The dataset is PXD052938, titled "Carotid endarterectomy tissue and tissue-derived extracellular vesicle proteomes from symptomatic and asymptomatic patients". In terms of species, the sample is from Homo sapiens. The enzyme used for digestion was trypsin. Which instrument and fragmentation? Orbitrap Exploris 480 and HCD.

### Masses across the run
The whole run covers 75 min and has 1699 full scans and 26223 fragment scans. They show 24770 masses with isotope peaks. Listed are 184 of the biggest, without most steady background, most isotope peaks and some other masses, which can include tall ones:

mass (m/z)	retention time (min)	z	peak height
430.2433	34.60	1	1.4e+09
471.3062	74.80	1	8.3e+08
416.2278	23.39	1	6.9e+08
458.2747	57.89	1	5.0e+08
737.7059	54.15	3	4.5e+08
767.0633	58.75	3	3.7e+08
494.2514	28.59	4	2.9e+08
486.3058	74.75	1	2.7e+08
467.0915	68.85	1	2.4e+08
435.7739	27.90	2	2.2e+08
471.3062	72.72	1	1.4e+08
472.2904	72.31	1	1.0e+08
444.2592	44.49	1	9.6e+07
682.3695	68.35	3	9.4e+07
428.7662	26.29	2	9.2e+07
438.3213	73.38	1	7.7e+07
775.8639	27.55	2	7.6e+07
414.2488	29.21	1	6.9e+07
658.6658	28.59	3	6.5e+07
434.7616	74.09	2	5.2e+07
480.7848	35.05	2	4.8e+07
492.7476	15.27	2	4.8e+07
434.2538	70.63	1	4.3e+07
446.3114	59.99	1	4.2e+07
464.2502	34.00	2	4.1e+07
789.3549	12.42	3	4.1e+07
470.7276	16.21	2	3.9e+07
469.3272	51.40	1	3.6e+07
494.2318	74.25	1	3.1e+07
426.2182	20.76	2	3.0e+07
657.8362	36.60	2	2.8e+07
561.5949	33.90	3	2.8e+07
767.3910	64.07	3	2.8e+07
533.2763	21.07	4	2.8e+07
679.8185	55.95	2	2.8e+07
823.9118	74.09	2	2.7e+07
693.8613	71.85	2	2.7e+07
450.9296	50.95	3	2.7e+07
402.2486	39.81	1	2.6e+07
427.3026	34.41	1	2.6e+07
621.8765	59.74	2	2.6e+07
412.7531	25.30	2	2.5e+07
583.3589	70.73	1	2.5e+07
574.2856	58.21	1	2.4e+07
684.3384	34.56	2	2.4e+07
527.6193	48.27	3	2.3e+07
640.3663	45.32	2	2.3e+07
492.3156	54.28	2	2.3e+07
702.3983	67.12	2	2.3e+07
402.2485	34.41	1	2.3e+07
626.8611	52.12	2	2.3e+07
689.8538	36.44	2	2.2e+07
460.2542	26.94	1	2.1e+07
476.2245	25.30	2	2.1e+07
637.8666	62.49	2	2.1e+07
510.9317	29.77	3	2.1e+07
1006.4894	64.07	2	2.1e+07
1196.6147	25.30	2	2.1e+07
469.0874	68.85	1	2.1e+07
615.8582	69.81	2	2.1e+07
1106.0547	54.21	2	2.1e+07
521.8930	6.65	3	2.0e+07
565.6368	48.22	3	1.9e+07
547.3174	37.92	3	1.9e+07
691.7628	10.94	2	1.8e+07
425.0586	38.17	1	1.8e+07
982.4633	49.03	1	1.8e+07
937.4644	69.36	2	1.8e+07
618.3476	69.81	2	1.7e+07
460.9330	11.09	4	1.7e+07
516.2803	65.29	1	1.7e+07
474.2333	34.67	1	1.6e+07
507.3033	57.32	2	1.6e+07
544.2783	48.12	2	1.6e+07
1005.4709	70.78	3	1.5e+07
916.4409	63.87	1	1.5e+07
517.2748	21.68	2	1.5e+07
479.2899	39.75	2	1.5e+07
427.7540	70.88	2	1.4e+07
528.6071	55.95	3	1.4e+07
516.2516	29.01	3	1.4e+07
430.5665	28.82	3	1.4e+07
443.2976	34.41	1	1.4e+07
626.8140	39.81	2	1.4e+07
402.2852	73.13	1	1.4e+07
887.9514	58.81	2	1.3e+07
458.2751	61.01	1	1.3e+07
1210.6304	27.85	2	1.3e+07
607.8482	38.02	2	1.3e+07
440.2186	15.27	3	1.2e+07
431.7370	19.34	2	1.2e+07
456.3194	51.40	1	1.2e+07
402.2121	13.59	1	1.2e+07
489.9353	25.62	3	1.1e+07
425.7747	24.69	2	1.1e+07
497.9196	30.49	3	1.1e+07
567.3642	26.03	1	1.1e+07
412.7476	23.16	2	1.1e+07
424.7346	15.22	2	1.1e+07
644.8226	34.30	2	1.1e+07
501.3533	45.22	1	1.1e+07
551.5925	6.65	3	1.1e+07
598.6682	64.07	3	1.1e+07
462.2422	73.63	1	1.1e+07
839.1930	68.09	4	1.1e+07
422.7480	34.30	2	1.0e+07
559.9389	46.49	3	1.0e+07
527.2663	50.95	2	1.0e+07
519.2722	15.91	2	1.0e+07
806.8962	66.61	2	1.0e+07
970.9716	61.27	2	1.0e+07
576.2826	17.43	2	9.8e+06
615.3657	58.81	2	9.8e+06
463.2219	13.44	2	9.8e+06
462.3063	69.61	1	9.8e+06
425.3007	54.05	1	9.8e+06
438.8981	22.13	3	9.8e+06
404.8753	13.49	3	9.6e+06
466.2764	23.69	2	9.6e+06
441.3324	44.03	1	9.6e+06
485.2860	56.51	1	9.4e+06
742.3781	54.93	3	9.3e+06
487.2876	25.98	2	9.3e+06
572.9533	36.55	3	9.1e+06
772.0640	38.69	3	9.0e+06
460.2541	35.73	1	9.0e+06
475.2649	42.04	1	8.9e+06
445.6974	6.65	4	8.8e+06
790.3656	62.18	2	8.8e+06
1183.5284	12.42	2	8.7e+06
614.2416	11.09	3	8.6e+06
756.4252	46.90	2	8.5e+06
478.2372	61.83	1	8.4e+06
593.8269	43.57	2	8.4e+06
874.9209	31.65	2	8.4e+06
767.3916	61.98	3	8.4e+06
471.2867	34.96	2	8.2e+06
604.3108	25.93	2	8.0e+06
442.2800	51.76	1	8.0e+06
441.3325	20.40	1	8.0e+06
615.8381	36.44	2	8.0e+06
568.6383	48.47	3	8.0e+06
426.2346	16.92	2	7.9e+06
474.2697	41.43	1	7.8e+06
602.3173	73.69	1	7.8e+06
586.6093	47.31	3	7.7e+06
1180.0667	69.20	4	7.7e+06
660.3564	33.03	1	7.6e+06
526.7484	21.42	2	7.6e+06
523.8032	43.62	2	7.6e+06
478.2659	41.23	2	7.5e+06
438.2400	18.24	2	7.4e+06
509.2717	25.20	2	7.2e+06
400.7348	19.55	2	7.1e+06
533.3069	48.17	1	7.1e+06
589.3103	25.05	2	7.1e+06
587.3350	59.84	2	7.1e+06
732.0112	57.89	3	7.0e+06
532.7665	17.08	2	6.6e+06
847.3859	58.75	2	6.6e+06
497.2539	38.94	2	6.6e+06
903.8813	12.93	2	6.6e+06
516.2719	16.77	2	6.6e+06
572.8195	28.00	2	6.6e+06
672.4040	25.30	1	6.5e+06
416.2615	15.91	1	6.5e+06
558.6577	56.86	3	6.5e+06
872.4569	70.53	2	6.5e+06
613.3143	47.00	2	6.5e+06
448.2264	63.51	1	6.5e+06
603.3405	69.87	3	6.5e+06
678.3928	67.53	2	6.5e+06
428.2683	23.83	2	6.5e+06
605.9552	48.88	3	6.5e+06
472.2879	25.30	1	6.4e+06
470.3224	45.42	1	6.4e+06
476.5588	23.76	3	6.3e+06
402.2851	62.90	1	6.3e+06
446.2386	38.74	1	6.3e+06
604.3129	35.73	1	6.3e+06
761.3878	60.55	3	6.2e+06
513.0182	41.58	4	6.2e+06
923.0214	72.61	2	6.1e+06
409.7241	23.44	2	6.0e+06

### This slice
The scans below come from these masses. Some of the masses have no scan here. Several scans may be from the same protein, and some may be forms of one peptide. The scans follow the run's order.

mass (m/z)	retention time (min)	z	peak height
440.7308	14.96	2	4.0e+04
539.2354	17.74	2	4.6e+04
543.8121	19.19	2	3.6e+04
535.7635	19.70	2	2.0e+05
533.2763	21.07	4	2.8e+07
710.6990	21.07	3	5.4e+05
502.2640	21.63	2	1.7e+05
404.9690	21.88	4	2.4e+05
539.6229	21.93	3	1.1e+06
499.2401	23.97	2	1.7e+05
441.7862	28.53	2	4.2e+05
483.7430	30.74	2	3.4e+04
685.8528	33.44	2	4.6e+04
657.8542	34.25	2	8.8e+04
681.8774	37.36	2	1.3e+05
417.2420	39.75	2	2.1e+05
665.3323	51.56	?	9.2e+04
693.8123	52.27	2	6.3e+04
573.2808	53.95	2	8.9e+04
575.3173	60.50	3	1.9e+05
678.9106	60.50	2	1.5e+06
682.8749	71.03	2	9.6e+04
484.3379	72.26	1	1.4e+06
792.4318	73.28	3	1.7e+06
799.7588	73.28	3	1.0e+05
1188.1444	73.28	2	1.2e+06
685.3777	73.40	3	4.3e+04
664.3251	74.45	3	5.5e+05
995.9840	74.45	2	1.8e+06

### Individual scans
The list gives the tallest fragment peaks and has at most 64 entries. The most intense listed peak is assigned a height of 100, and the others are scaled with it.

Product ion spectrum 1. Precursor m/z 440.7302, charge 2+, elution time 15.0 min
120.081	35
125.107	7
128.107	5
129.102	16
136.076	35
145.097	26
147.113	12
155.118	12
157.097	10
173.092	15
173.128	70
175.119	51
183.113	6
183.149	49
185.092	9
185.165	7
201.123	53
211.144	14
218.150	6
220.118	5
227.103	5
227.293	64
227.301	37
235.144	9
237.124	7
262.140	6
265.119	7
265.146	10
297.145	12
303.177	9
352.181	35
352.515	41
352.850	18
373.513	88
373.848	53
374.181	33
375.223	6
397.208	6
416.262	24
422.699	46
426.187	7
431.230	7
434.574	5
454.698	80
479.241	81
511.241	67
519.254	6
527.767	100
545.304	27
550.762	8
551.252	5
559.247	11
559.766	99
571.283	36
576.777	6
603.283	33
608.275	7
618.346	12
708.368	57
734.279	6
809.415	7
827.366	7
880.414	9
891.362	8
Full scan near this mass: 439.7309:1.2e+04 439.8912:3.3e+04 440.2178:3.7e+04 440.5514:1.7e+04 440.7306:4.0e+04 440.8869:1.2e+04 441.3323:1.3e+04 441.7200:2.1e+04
Likeliest peptide: ATYELQR (prob. 95%)
Identified fragments:
136.08	imm. Y
145.10	a2
173.09	b2
175.12	y1
303.18	y2
416.26	y3
545.30	y4
708.37	y5
809.42	y6

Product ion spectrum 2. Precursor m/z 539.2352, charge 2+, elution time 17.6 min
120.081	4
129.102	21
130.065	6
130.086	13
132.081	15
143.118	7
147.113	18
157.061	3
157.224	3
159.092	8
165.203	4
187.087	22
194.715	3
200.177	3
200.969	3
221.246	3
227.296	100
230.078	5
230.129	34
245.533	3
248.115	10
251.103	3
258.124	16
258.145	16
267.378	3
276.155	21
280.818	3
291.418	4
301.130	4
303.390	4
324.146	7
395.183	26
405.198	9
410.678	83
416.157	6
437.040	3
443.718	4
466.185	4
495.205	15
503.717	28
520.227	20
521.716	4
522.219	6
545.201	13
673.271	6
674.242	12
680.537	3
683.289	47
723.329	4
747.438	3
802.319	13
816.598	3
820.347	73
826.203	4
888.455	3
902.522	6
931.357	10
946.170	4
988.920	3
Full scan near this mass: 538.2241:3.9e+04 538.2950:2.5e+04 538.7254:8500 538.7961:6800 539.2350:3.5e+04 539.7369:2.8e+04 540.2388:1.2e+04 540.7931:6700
Likeliest peptide: AWHYDEEK (prob. 99%)
Identified fragments:
129.10	y1-H2O
130.09	y1-NH3
147.11	y1
159.09	imm. W
230.13	a2
258.12	b2
258.15	y2-H2O
276.16	y2
301.13	internal-HY
324.15	internal-WH
395.18	b3
405.20	y3
410.68	y6(2+)
416.16	internal-HYD
466.19	b7(2+)
495.21	y7-NH3(2+)
503.72	y7(2+)
520.23	y4
545.20	internal-HYDE
673.27	b5
683.29	y5
802.32	b6
820.35	y6
931.36	b7

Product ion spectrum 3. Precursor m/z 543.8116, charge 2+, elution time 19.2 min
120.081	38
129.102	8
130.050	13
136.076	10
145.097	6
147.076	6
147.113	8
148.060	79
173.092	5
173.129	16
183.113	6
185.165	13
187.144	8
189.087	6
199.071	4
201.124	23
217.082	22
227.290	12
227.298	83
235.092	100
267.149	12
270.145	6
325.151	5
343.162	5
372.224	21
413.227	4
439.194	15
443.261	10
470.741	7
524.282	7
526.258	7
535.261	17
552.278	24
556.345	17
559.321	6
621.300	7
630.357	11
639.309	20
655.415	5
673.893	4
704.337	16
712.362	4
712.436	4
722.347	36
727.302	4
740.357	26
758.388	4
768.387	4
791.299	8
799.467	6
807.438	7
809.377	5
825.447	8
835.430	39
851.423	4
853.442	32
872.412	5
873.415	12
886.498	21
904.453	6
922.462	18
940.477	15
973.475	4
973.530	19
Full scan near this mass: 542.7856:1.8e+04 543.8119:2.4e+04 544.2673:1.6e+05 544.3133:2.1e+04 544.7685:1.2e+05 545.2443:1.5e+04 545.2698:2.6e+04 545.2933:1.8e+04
Likeliest peptide: ISSSGVIAPGAK (prob. 99%)
Identified fragments:
129.10	y1-H2O
147.11	y1
173.13	a2
183.11	b2-H2O
201.12	b2
270.15	b3-H2O
372.22	y4
443.26	y5
556.35	y6
655.42	y7
712.44	y8
799.47	y9
886.50	y10
973.53	y11

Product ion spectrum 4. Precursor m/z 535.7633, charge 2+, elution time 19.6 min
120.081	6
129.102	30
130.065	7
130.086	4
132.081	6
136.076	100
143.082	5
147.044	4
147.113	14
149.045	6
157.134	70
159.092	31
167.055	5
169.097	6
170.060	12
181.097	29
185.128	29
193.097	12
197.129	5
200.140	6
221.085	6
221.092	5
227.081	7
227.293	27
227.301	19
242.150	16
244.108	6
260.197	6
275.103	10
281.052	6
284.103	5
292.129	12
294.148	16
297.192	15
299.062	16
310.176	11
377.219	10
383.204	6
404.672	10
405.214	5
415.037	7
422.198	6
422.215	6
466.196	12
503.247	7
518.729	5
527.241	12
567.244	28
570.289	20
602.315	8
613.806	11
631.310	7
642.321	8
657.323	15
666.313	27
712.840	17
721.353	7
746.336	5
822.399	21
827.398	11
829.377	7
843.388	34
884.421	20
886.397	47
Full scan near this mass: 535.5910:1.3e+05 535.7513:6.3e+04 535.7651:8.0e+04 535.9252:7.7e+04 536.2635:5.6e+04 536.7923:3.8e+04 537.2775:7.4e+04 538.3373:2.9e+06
Likeliest peptide: ALGYVTGDM(ox)K (prob. 99%)
Identified fragments:
129.10	y1-H2O
130.09	y1-NH3
136.08	imm. Y
147.11	y1
157.13	a2
185.13	b2
193.10	internal-GY-CO
221.09	internal-GY
242.15	b3
294.15	y2
377.22	a4
405.21	b4
466.20	y4
503.25	y5-CH4SO
567.24	y5
602.32	y6-CH4SO
666.31	y6
822.40	y8-CH4SO
829.38	y7
886.40	y8

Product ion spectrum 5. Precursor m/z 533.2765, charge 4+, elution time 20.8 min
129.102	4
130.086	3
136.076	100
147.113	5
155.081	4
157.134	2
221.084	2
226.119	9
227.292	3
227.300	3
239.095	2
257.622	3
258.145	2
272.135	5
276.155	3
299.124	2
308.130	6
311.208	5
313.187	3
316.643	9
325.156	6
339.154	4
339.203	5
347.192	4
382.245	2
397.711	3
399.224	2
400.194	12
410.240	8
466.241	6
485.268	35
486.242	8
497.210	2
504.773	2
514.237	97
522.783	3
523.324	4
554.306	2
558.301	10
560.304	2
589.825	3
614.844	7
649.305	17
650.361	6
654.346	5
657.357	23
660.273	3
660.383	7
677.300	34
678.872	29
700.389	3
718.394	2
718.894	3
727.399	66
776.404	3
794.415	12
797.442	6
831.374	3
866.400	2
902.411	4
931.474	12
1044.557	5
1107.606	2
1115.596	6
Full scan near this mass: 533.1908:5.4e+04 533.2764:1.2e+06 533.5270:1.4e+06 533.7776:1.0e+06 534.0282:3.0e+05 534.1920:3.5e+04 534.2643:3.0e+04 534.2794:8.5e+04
Likeliest peptide: RDQNYPGAIAIHHPNVAEK (prob. 99%)
Identified fragments:
129.10	y1-H2O
130.09	y1-NH3
136.08	imm. Y
147.11	y1
155.08	internal-PG
226.12	internal-PGA
257.62	b4(2+)
258.15	y2-H2O
272.14	b2
276.16	y2
313.19	internal-GAIA
339.15	b5(2+)
339.20	internal-PGAI
347.19	y3
397.71	y7(2+)
400.19	b3
410.24	internal-PGAIA
466.24	y8(2+)
485.27	y14(3+)
486.24	a4
497.21	b4-NH3
514.24	b4
522.78	y9(2+)
523.32	internal-PGAIAI
558.30	y10(2+)
560.30	y5
614.84	y11(2+)
649.31	a5
650.36	y12(2+)
657.36	y6
660.27	b5-NH3
677.30	b5
678.87	y13(2+)
718.39	y14-H2O(2+)
718.89	y14-H2O(2+) 13C
727.40	y14(2+)
776.40	y7-H2O
794.42	y7
831.37	b7
902.41	b8
931.47	y8
1044.56	y9
1115.60	y10

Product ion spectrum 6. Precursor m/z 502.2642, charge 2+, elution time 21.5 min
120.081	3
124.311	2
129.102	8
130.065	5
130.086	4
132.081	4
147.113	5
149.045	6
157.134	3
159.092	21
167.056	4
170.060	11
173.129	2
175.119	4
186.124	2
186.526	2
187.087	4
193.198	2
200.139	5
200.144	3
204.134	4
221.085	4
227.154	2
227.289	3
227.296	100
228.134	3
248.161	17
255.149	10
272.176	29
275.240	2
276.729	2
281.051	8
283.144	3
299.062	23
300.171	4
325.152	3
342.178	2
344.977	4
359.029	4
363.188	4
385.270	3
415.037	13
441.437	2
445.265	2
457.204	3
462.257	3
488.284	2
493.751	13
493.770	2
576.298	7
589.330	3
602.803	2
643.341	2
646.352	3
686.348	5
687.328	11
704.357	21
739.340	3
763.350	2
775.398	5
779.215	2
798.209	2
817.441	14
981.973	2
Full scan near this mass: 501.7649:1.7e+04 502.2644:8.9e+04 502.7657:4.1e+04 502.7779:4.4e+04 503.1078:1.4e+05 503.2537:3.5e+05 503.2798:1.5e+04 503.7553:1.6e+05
Likeliest peptide: WIQNVDTK (prob. 99%)
Identified fragments:
129.10	y1-H2O
130.09	y1-NH3
147.11	y1
159.09	imm. W
248.16	y2
272.18	a2
300.17	b2
342.18	internal-QNV
363.19	y3
457.20	internal-QNVD
462.26	y4
493.75	precursor-NH3(2+)
576.30	y5
686.35	y6-H2O
687.33	y6-NH3
704.36	y6
739.34	b6-NH3
817.44	y7

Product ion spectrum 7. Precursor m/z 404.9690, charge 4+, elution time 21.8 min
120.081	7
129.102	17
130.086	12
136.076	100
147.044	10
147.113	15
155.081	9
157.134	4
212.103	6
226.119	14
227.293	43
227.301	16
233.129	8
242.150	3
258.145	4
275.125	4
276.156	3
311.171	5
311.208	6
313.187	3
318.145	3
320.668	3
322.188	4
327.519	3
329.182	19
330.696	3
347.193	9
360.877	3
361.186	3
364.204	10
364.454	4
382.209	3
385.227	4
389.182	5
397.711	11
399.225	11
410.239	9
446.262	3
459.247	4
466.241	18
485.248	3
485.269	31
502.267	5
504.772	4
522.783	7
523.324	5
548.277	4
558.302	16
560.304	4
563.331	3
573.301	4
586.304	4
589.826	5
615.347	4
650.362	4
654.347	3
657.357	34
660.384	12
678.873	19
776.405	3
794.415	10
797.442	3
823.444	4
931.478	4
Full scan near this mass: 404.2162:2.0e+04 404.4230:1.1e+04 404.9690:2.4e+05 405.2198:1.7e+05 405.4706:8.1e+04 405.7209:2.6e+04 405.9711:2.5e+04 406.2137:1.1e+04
Against scan 5, the neutral mass is about 513.23 Da lighter. Recurring here: scan 5's y7(2+), y8, y8(2+), y9(2+), y10(2+), y12(2+), y13(2+) and y14(3+). Moved by the same mass: scan 5's b7 to 318.15 (b3 here), b8 to 389.18 (b4 here).
Likeliest peptide: YPGAIAIHHPNVAEK (prob. 99%)
Identified fragments:
129.10	y1-H2O
130.09	y1-NH3
136.08	imm. Y
147.11	y1
155.08	internal-PG
212.10	internal-PN
226.12	internal-PGA
233.13	a2
242.15	internal-GAI
258.15	y2-H2O
275.13	internal-HH
276.16	y2
311.17	internal-PNV
313.19	internal-GAIA
318.15	b3
320.67	y6-NH3(2+)
322.19	internal-AIH
329.18	y6(2+)
347.19	y3
361.19	a4
364.20	y14(4+)
364.45	y14(4+) 13C
382.21	internal-PNVA
389.18	b4
397.71	y7(2+)
410.24	internal-PGAIA
446.26	y4
459.25	internal-AIHH
466.24	y8(2+)
485.27	y14(3+)
502.27	b5
522.78	y9(2+)
523.32	internal-PGAIAI
558.30	y10(2+)
560.30	y5
573.30	b6
586.30	b11(2+)
650.36	y12(2+)
657.36	y6
678.87	y13(2+)
776.41	y7-H2O
794.42	y7
823.44	b8
931.48	y8

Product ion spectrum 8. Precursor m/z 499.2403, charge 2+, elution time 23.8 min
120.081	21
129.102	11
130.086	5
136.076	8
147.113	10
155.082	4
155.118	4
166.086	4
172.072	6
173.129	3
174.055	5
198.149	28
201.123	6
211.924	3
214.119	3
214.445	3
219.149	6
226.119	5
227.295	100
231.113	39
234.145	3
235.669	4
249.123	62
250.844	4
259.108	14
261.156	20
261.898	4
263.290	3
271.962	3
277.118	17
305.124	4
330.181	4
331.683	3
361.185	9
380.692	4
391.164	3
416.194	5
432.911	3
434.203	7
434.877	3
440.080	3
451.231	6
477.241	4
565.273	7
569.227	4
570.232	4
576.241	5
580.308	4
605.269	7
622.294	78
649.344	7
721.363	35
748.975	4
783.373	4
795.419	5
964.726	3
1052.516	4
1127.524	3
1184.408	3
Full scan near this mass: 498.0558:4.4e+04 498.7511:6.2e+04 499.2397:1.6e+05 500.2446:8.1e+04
Likeliest peptide: EFVGNW(kyn)NK (prob. 90%)
Identified fragments:
120.08	imm. F
129.10	y1-H2O
130.09	y1-NH3
147.11	y1
172.07	internal-GN
249.12	a2
259.11	b2-H2O
261.16	y2
277.12	b2
305.12	internal-NW(kyn)
361.19	y6(2+)
434.20	y3-NH3
451.23	y3
565.27	y4
605.27	y5-NH3
622.29	y5
721.36	y6

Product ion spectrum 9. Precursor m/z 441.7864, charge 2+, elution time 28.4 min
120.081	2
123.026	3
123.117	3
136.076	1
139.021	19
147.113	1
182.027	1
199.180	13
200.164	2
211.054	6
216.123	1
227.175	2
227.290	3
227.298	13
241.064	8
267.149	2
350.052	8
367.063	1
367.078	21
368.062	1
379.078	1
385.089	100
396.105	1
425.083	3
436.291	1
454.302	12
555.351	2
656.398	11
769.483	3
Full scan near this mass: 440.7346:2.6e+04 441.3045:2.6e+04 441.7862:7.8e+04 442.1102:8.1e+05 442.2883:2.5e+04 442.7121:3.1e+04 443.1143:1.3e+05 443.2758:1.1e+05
Likeliest peptide: IITTPPLK (prob. 99%)
Identified fragments:
147.11	y1
199.18	a2
227.18	b2
436.29	y4-H2O
454.30	y4
555.35	y5
656.40	y6
769.48	y7

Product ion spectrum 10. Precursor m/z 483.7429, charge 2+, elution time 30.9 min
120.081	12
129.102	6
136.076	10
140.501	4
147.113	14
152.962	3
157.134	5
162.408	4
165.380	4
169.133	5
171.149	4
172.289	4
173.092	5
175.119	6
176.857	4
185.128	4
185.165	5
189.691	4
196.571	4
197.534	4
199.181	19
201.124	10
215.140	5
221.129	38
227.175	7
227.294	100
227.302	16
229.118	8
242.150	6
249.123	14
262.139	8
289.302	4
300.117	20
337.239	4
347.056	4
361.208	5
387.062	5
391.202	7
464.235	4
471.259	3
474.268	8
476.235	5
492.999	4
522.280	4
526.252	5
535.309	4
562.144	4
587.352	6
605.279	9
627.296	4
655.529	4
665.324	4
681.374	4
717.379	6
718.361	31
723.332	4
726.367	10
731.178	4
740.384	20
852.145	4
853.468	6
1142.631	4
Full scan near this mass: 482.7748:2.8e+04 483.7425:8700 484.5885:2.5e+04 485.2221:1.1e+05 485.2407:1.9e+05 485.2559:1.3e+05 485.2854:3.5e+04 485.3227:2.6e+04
Likeliest peptide: TFIEDVN(deam)K (prob. 99%)
Identified fragments:
120.08	imm. F
129.10	y1-H2O
147.11	y1
221.13	a2
249.12	b2
262.14	y2
361.21	y3
476.24	y4
605.28	y5
718.36	y6

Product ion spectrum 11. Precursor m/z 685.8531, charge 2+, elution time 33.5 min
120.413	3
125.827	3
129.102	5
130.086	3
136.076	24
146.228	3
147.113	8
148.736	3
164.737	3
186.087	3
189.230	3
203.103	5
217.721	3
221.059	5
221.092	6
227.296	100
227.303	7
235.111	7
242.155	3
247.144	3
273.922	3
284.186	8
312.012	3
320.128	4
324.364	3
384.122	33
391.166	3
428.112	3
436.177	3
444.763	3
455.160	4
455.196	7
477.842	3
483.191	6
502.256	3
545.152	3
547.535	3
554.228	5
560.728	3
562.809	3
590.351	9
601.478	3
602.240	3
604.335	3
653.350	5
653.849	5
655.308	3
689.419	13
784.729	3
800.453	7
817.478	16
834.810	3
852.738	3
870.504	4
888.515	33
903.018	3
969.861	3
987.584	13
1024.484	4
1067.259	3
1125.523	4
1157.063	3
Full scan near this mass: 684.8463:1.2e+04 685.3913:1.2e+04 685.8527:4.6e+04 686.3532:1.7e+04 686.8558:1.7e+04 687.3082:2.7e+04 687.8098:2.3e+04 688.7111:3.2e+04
Likeliest peptide: YGM(diox)VAQVTQTLK (prob. 90%)
Identified fragments:
129.10	y1-H2O
130.09	y1-NH3
136.08	imm. Y
147.11	y1
221.06	internal-GM(diox)
221.09	b2
320.13	internal-GM(diox)V
384.12	b3
391.17	internal-GM(diox)VA
444.76	y8(2+)
455.20	a4
483.19	b4
554.23	b5
590.35	y5
689.42	y6
800.45	y7-NH3
817.48	y7
870.50	y8-H2O
888.52	y8
987.58	y9

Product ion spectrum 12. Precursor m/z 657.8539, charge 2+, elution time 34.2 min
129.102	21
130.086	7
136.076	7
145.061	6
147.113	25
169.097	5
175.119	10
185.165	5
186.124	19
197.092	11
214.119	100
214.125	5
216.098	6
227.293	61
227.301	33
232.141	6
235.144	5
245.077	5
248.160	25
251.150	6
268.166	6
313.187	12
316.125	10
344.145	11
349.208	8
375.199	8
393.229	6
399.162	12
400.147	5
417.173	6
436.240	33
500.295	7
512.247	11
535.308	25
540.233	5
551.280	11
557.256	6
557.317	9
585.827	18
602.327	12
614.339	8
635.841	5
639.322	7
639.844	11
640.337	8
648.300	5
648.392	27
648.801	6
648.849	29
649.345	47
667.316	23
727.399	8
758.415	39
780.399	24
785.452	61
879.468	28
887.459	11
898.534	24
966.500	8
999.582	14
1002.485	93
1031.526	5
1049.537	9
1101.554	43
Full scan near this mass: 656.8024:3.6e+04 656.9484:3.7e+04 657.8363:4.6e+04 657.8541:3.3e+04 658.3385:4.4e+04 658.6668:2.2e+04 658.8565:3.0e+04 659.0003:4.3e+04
Likeliest peptide: SGGNTLHLVSTTK (prob. 99%)
Identified fragments:
129.10	y1-H2O
130.09	y1-NH3
145.06	b2
147.11	y1
216.10	internal-NT
248.16	y2
251.15	internal-LH
316.13	b4
349.21	y3
393.23	y7(2+)
399.16	b5-H2O
400.15	b5-NH3
417.17	b5
436.24	y4
500.30	y9(2+)
512.25	b6-H2O
535.31	y5
557.32	y10(2+)
585.83	y11(2+)
614.34	y12(2+)
639.32	a7
648.39	y6
648.85	precursor-H2O(2+)
649.35	precursor-NH3(2+)
667.32	b7
780.40	b8
785.45	y7
879.47	b9
898.53	y8
966.50	b10
999.58	y9
1049.54	b11-H2O

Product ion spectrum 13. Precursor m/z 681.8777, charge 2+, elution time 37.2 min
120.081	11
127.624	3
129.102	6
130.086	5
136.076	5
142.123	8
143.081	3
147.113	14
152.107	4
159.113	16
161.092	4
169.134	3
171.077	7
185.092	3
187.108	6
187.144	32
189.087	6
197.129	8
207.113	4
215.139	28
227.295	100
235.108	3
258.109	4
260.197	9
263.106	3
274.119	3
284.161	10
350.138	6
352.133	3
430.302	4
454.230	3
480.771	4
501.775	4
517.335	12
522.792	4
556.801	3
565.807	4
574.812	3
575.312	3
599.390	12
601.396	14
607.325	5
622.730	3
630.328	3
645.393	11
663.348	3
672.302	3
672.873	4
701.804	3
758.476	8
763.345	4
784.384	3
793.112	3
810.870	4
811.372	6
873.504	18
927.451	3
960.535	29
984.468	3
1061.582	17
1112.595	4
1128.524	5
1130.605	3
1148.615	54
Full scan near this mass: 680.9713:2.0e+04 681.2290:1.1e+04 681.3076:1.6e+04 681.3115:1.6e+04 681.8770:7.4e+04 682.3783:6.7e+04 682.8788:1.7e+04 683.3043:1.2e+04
Likeliest peptide: LTSTSDLQSGIIK (prob. 99%)
Identified fragments:
129.10	y1-H2O
130.09	y1-NH3
147.11	y1
161.09	internal-TS-CO
171.08	internal-TS-H2O
187.14	a2
189.09	internal-TS
197.13	b2-H2O
215.14	b2
260.20	y2
284.16	b3-H2O
430.30	y4
480.77	y9(2+)
517.34	y5
565.81	y11-H2O(2+)
574.81	y11(2+)
575.31	y11(2+) 13C
645.39	y6
672.87	precursor-H2O(2+)
758.48	y7
873.50	y8
960.54	y9
1061.58	y10
1130.61	y11-H2O
1148.62	y11

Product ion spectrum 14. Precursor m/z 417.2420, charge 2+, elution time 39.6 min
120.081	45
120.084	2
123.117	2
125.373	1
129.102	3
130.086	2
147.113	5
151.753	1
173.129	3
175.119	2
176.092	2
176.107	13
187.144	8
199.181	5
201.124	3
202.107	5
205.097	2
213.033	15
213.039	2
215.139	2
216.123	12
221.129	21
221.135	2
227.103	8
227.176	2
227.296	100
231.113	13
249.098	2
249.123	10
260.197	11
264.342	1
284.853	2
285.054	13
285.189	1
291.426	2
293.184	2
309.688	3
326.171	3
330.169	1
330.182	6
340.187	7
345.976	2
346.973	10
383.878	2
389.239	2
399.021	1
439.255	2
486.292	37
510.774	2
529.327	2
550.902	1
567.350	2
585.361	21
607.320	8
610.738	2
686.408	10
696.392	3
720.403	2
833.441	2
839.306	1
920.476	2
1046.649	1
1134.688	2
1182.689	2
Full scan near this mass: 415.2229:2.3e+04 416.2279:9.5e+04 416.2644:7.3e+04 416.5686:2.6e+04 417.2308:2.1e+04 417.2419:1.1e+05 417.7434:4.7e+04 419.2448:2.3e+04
Likeliest peptide: FTVPEIK (prob. 99%)
Identified fragments:
120.08	imm. F
129.10	y1-H2O
130.09	y1-NH3
147.11	y1
173.13	internal-TV-CO
201.12	internal-TV
221.13	a2
227.10	internal-PE
231.11	b2-H2O
249.12	b2
260.20	y2
293.18	y5(2+)
326.17	internal-VPE
330.18	b3-H2O
340.19	internal-PEI
389.24	y3
439.26	internal-VPEI
486.29	y4
567.35	y5-H2O
585.36	y5
686.41	y6

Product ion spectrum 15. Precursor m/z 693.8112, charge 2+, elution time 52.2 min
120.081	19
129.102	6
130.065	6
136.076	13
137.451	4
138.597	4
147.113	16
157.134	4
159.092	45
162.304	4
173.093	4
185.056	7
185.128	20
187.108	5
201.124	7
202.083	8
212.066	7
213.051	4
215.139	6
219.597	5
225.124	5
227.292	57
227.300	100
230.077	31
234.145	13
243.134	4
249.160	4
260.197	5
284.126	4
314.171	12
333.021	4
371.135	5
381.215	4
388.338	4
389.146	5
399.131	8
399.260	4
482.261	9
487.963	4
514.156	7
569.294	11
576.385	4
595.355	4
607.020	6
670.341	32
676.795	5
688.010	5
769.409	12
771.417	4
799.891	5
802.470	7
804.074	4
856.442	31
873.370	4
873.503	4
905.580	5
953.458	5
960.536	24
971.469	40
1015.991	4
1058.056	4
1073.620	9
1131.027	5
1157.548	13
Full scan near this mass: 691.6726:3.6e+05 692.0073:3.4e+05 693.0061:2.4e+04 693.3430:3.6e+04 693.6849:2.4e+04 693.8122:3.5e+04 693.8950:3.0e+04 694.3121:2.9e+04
Likeliest peptide: DNWDSVTSTFSK (prob. 99%)
Identified fragments:
120.08	imm. F
129.10	y1-H2O
147.11	y1
159.09	imm. W
187.11	internal-SV
201.12	internal-VT
202.08	a2
212.07	b2-H2O
213.05	b2-NH3
230.08	b2
234.15	y2
371.14	internal-WDS-H2O
381.22	y3
389.15	internal-WDS
399.13	b3-NH3
482.26	y4
514.16	b4-NH3
569.29	y5
670.34	y6
769.41	y7
856.44	y8
953.46	y9-H2O
971.47	y9
1157.55	y10

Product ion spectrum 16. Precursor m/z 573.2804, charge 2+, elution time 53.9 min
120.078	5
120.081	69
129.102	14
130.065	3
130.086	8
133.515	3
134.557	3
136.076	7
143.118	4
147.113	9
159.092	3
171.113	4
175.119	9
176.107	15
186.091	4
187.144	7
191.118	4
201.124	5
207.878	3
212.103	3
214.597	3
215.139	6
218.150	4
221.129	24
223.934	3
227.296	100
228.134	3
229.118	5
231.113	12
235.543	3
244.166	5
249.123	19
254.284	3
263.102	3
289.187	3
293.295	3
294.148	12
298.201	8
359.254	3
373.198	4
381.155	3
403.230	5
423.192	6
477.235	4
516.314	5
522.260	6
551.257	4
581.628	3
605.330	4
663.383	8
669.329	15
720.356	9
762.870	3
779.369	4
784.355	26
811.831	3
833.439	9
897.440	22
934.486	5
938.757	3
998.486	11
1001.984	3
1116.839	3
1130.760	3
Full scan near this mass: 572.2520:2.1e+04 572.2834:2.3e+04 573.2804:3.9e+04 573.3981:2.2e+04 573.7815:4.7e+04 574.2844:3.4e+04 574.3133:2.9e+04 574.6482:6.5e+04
Likeliest peptide: FTIDFVEM(ox)K (prob. 99%)
Identified fragments:
120.08	imm. F
129.10	y1-H2O
130.09	y1-NH3
147.11	y1
187.14	internal-TI-CO
201.12	internal-ID-CO
215.14	internal-TI
221.13	a2
229.12	internal-ID
231.11	b2-H2O
249.12	b2
263.10	internal-DF
294.15	y2
423.19	y3
477.24	b4
522.26	y4
605.33	y5-CH4SO
669.33	y5
720.36	y6-CH4SO
784.36	y6
833.44	y7-CH4SO
897.44	y7
934.49	y8-CH4SO
998.49	y8

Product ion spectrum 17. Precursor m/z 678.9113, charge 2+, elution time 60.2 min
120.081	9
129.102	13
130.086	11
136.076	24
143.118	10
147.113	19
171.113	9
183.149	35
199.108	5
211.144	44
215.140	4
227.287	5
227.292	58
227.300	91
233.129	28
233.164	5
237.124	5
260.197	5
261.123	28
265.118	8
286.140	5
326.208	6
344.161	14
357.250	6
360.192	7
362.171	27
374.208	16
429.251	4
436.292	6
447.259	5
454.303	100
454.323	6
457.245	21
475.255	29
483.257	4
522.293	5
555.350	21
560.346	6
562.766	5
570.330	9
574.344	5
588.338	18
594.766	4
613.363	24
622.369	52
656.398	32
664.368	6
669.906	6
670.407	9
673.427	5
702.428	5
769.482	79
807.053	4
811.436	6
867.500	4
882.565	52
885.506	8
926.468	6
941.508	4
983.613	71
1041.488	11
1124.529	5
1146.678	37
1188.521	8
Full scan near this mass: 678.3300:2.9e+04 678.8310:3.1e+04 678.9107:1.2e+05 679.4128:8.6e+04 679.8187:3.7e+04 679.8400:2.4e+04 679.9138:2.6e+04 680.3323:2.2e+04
Relative to scan 9, this peptide measures about 474.25 Da heavier. Shared peaks include scan 9's y1, y4, y5, y6 and y7.
Likeliest peptide: LPYTIITTPPLK (prob. 99%)
Identified fragments:
129.10	y1-H2O
130.09	y1-NH3
136.08	imm. Y
147.11	y1
183.15	a2
199.11	internal-TP
211.14	b2
215.14	internal-TI
233.13	internal-PY-CO
237.12	internal-YT-CO
260.20	y2
261.12	internal-PY
265.12	internal-YT
344.16	internal-PYT-H2O
357.25	y3
362.17	internal-PYT
374.21	b3
436.29	y4-H2O
447.26	a4
454.30	y4
457.25	b4-H2O
475.26	b4
555.35	y5
560.35	a5
570.33	b5-H2O
588.34	b5
613.36	y11-H2O(2+)
622.37	y11(2+)
656.40	y6
669.91	precursor-H2O(2+)
670.41	precursor-H2O(2+) 13C
769.48	y7
882.57	y8
885.51	b8-H2O
983.61	y9
1146.68	y10
Another precursor seems to contribute: AVM(ox)DDFAAFVEK (2+), giving b2 171.11, y4 522.29, y6 664.37, y7 811.44, y8 926.47, y9 1041.49, y10 1188.52

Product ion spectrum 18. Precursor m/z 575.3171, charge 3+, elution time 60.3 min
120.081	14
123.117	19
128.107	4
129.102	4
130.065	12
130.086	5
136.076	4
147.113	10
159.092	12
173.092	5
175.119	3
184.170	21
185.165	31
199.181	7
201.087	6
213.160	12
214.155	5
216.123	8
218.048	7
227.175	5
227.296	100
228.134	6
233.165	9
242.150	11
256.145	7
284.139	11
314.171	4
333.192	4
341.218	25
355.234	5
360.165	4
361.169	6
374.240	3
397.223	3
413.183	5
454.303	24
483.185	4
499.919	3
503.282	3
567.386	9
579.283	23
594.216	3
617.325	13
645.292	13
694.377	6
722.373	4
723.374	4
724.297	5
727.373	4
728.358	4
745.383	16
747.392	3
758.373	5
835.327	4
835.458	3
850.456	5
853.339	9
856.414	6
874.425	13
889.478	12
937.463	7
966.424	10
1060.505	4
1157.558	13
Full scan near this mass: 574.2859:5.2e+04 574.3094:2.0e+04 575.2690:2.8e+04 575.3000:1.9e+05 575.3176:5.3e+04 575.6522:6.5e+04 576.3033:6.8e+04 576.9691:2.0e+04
Likeliest peptide: IVQILPWEQNEQVK (prob. 99%)
Identified fragments:
129.10	y1-H2O
130.09	y1-NH3
147.11	y1
159.09	imm. W
185.17	a2
213.16	b2
341.22	b3
355.23	internal-QIL
374.24	y3
397.22	internal-LPW
413.18	internal-PWE
454.30	b4
503.28	y4
567.39	b5
579.28	y9(2+)
617.33	y5
727.37	y6-H2O
728.36	y6-NH3
745.38	y6
747.39	y12-H2O(2+)
856.41	y7-H2O
874.43	y7
1060.51	y8
1157.56	y9
Another precursor seems to contribute: M(ox)GPTELLIEM(ox)EDWK (3+), giving y2 333.19, b6 645.29, y5 724.30, b7 758.37, y6 853.34, y7 966.42

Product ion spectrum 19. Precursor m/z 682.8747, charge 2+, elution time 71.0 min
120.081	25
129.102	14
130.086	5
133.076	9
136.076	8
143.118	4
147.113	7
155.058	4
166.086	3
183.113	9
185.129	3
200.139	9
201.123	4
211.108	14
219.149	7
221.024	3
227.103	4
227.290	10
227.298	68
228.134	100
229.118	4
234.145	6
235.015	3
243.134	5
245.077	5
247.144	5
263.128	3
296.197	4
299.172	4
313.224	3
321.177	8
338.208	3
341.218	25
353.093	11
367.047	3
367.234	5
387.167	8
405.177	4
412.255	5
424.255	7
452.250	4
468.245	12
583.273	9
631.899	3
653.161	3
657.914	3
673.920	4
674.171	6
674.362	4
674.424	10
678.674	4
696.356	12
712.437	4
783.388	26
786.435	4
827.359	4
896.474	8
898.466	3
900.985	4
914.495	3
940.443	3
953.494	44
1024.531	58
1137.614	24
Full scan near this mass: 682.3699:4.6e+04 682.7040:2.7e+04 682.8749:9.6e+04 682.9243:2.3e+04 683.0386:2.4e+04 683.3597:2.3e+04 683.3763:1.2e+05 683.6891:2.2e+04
Likeliest peptide: LNIAGLSLDFSSK (prob. 99%)
Identified fragments:
120.08	imm. F
129.10	y1-H2O
130.09	y1-NH3
147.11	y1
183.11	internal-LS-H2O
185.13	internal-IA
200.14	a2
201.12	internal-LS
211.11	b2-NH3
228.13	b2
229.12	internal-LD
234.15	y2
299.17	internal-NIA
313.22	a3
321.18	y3
341.22	b3
412.26	b4
452.25	b5-NH3
468.25	y4
583.27	y5
674.36	precursor-NH3(2+)
696.36	y6
783.39	y7
896.47	y8
953.49	y9
1024.53	y10
1137.61	y11

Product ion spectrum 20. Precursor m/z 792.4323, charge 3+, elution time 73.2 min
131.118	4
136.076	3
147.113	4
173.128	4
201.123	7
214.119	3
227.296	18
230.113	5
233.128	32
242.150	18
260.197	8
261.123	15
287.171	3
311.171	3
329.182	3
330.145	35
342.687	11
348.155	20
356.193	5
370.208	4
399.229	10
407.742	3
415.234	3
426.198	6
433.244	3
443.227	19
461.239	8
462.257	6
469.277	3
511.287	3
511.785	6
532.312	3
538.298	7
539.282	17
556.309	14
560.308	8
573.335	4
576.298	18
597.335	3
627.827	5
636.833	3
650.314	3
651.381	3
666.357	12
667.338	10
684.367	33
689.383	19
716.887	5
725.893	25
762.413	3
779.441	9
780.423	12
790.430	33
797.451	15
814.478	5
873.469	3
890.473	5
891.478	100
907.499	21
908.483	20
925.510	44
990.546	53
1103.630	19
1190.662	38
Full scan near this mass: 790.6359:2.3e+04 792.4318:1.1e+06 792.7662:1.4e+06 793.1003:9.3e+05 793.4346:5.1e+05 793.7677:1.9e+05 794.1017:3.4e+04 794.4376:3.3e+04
Likeliest peptide: QTVNLQLQPYSLVTTLNSDLK (prob. 99%)
Identified fragments:
136.08	imm. Y
147.11	y1
173.13	internal-TV-CO
201.12	internal-TV
214.12	internal-VN
230.11	b2
233.13	internal-PY-CO
242.15	internal-LQ
260.20	y2
261.12	internal-PY
311.17	b3-H2O
329.18	b3
330.15	internal-PYS-H2O
348.16	internal-PYS
356.19	internal-NLQ
370.21	internal-QLQ
426.20	b4-NH3
443.23	b4
461.24	internal-PYSL
462.26	y4
469.28	internal-NLQL
538.30	b5-H2O
539.28	b5-NH3
556.31	b5
560.31	internal-PYSLV
576.30	y5
666.36	b6-H2O
667.34	b6-NH3
684.37	b6
689.38	y6
716.89	y13-H2O(2+)
725.89	y13(2+)
779.44	b7-H2O
780.42	b7-NH3
790.43	y7
797.45	b7
873.47	y8-H2O
891.48	y8
907.50	b8-H2O
908.48	b8-NH3
925.51	b8
990.55	y9
1103.63	y10
1190.66	y11

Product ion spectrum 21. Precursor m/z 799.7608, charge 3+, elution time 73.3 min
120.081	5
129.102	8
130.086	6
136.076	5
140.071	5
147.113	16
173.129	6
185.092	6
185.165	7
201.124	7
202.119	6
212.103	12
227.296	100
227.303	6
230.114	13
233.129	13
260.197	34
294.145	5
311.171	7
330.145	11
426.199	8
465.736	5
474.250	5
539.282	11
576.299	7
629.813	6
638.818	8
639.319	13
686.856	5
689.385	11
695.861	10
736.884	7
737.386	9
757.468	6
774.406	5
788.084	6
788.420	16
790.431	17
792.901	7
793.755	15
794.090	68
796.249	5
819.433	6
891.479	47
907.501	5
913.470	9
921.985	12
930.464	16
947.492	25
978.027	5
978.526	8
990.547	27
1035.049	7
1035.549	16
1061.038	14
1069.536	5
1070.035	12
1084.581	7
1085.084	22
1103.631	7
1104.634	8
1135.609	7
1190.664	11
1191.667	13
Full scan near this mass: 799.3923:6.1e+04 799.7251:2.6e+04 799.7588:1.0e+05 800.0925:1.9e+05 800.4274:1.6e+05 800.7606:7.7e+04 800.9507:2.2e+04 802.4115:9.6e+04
Likeliest peptide: no confident match

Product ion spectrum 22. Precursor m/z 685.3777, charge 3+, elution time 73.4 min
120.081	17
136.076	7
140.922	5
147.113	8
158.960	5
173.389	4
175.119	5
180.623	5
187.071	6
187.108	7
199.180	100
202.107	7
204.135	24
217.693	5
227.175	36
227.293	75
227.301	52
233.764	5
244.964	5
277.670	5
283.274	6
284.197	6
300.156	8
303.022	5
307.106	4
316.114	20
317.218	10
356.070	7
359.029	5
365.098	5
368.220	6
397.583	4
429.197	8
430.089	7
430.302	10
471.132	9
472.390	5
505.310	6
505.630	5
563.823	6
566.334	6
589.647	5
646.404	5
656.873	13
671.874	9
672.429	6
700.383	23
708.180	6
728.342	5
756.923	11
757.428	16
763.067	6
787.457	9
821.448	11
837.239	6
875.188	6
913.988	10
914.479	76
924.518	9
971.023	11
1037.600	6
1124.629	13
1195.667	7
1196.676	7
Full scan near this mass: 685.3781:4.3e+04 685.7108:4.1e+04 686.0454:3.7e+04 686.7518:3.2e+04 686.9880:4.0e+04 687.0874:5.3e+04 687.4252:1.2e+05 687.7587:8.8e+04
Likeliest peptide: ILGEELGFASLHDLQ(deam)LLGK (prob. 98%)
Identified fragments:
120.08	imm. F
147.11	y1
187.07	internal-GE
187.11	y2-NH3
199.18	a2
204.14	y2
227.18	b2
284.20	b3
300.16	internal-LGE
316.11	internal-GEE
317.22	y3
429.20	internal-LGEE
430.30	y4
671.87	y12(2+)
672.43	y6
700.38	y13(2+)
756.92	y14(2+)
757.43	y14(2+) 13C
787.46	y7
821.45	y15(2+)
914.48	y17(2+)
924.52	y8
971.02	y18(2+)
1037.60	y9
1124.63	y10
1195.67	y11
1196.68	y11 13C

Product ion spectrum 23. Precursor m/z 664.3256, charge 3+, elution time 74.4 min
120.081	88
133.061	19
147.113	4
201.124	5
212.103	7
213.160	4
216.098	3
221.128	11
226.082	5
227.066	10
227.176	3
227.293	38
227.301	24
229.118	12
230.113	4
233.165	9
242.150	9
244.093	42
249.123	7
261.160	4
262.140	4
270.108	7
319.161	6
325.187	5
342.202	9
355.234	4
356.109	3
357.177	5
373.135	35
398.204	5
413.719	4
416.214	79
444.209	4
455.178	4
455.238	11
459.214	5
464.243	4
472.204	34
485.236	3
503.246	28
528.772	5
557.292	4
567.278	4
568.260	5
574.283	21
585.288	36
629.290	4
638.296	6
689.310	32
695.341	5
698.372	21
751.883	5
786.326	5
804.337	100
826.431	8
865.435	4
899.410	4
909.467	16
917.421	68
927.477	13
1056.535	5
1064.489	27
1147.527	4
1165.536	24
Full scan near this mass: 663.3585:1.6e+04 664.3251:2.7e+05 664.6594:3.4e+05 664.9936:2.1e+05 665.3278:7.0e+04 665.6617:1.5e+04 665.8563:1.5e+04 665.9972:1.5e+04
Likeliest peptide: DQEVLLQTFLDDASPGDK (prob. 99%)
Identified fragments:
120.08	imm. F
147.11	y1
201.12	internal-EV-CO
212.10	internal-QT-H2O
213.16	internal-VL
216.10	a2
221.13	internal-TF-CO
226.08	b2-H2O
227.07	b2-NH3
227.18	internal-LL
229.12	internal-EV
230.11	internal-QT
233.17	internal-FL-CO
242.15	internal-LQ
244.09	b2
249.12	internal-TF
261.16	internal-FL
262.14	y2
270.11	internal-PGD
319.16	y3
342.20	internal-EVL
355.23	internal-LLQ
356.11	b3-NH3
357.18	internal-QEV
373.14	b3
398.20	y4-H2O
416.21	y4
444.21	a4
455.18	b4-NH3
459.21	y9(2+)
472.20	b4
485.24	y5-H2O
503.25	y5
557.29	a5
567.28	b5-H2O
568.26	b5-NH3
574.28	y6
585.29	b5
638.30	y12-H2O(2+)
689.31	y7
698.37	b6
786.33	y8-H2O
804.34	y8
826.43	b7
865.44	y16-H2O(2+)
899.41	y9-H2O
909.47	b8-H2O
917.42	y9
927.48	b8
1056.54	b9-H2O
1064.49	y10
1147.53	y11-H2O
1165.54	y11

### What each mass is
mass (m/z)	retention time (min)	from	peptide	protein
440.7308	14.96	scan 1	ATYELQR	APOB
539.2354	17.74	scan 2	AWHYDEEK	APOB
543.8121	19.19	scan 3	ISSSGVIAPGAK	APOB
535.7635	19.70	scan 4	ALGYVTGDM(ox)K	SLC14A1
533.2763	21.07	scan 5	RDQNYPGAIAIHHPNVAEK	Protease 1 (P15636) of Achromobacter lyticus, a contaminant
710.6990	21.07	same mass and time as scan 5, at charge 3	RDQNYPGAIAIHHPNVAEK	Protease 1 (P15636) of Achromobacter lyticus, a contaminant
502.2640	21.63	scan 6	WIQNVDTK	APOB
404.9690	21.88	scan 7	YPGAIAIHHPNVAEK	Protease 1 (P15636) of Achromobacter lyticus, a contaminant
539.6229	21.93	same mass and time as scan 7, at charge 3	YPGAIAIHHPNVAEK	Protease 1 (P15636) of Achromobacter lyticus, a contaminant
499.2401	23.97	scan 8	EFVGNW(kyn)NK	MFGE8
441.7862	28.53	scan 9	IITTPPLK	APOB
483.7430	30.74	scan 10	TFIEDVN(deam)K	APOB
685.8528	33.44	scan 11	YGM(diox)VAQVTQTLK	APOB
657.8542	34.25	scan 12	SGGNTLHLVSTTK	APOB
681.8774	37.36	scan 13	LTSTSDLQSGIIK	APOB
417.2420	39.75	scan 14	FTVPEIK	APOB
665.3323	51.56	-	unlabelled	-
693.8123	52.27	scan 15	DNWDSVTSTFSK	APOA1
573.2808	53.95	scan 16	FTIDFVEM(ox)K	APOB
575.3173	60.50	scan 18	IVQILPWEQNEQVK	APOB
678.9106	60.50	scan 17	LPYTIITTPPLK	APOB
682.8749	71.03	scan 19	LNIAGLSLDFSSK	APOB
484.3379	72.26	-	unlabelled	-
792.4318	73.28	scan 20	QTVNLQLQPYSLVTTLNSDLK	APOB
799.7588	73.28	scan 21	unlabelled	-
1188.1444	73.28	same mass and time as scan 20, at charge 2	QTVNLQLQPYSLVTTLNSDLK	APOB
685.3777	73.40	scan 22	ILGEELGFASLHDLQ(deam)LLGK	APOB
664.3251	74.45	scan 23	DQEVLLQTFLDDASPGDK	APOB
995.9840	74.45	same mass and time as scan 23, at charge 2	DQEVLLQTFLDDASPGDK	APOB

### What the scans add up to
- Scans 1, 2, 3, 6, 9, 10, 11, 12, 13, 14, 16, 17, 18, 19, 20, 22 and 23: 17 peptides of Apolipoprotein B-100 (APOB, P04114). These scans cover residues 276-287, 540-557, 577-590, 779-797, 848-859, 937-949, 1018-1024, 1166-1173, 1544-1556, 1757-1769, 1782-1802, 2248-2255, 2411-2418, 2585-2591, 2661-2669 and 3137-3148 of its 4563 residues.
- Scans 5 and 7: 2 peptides of Protease 1 (P15636, Achromobacter lyticus), a common contaminant. These scans cover residues 342-360 of its 653 residues.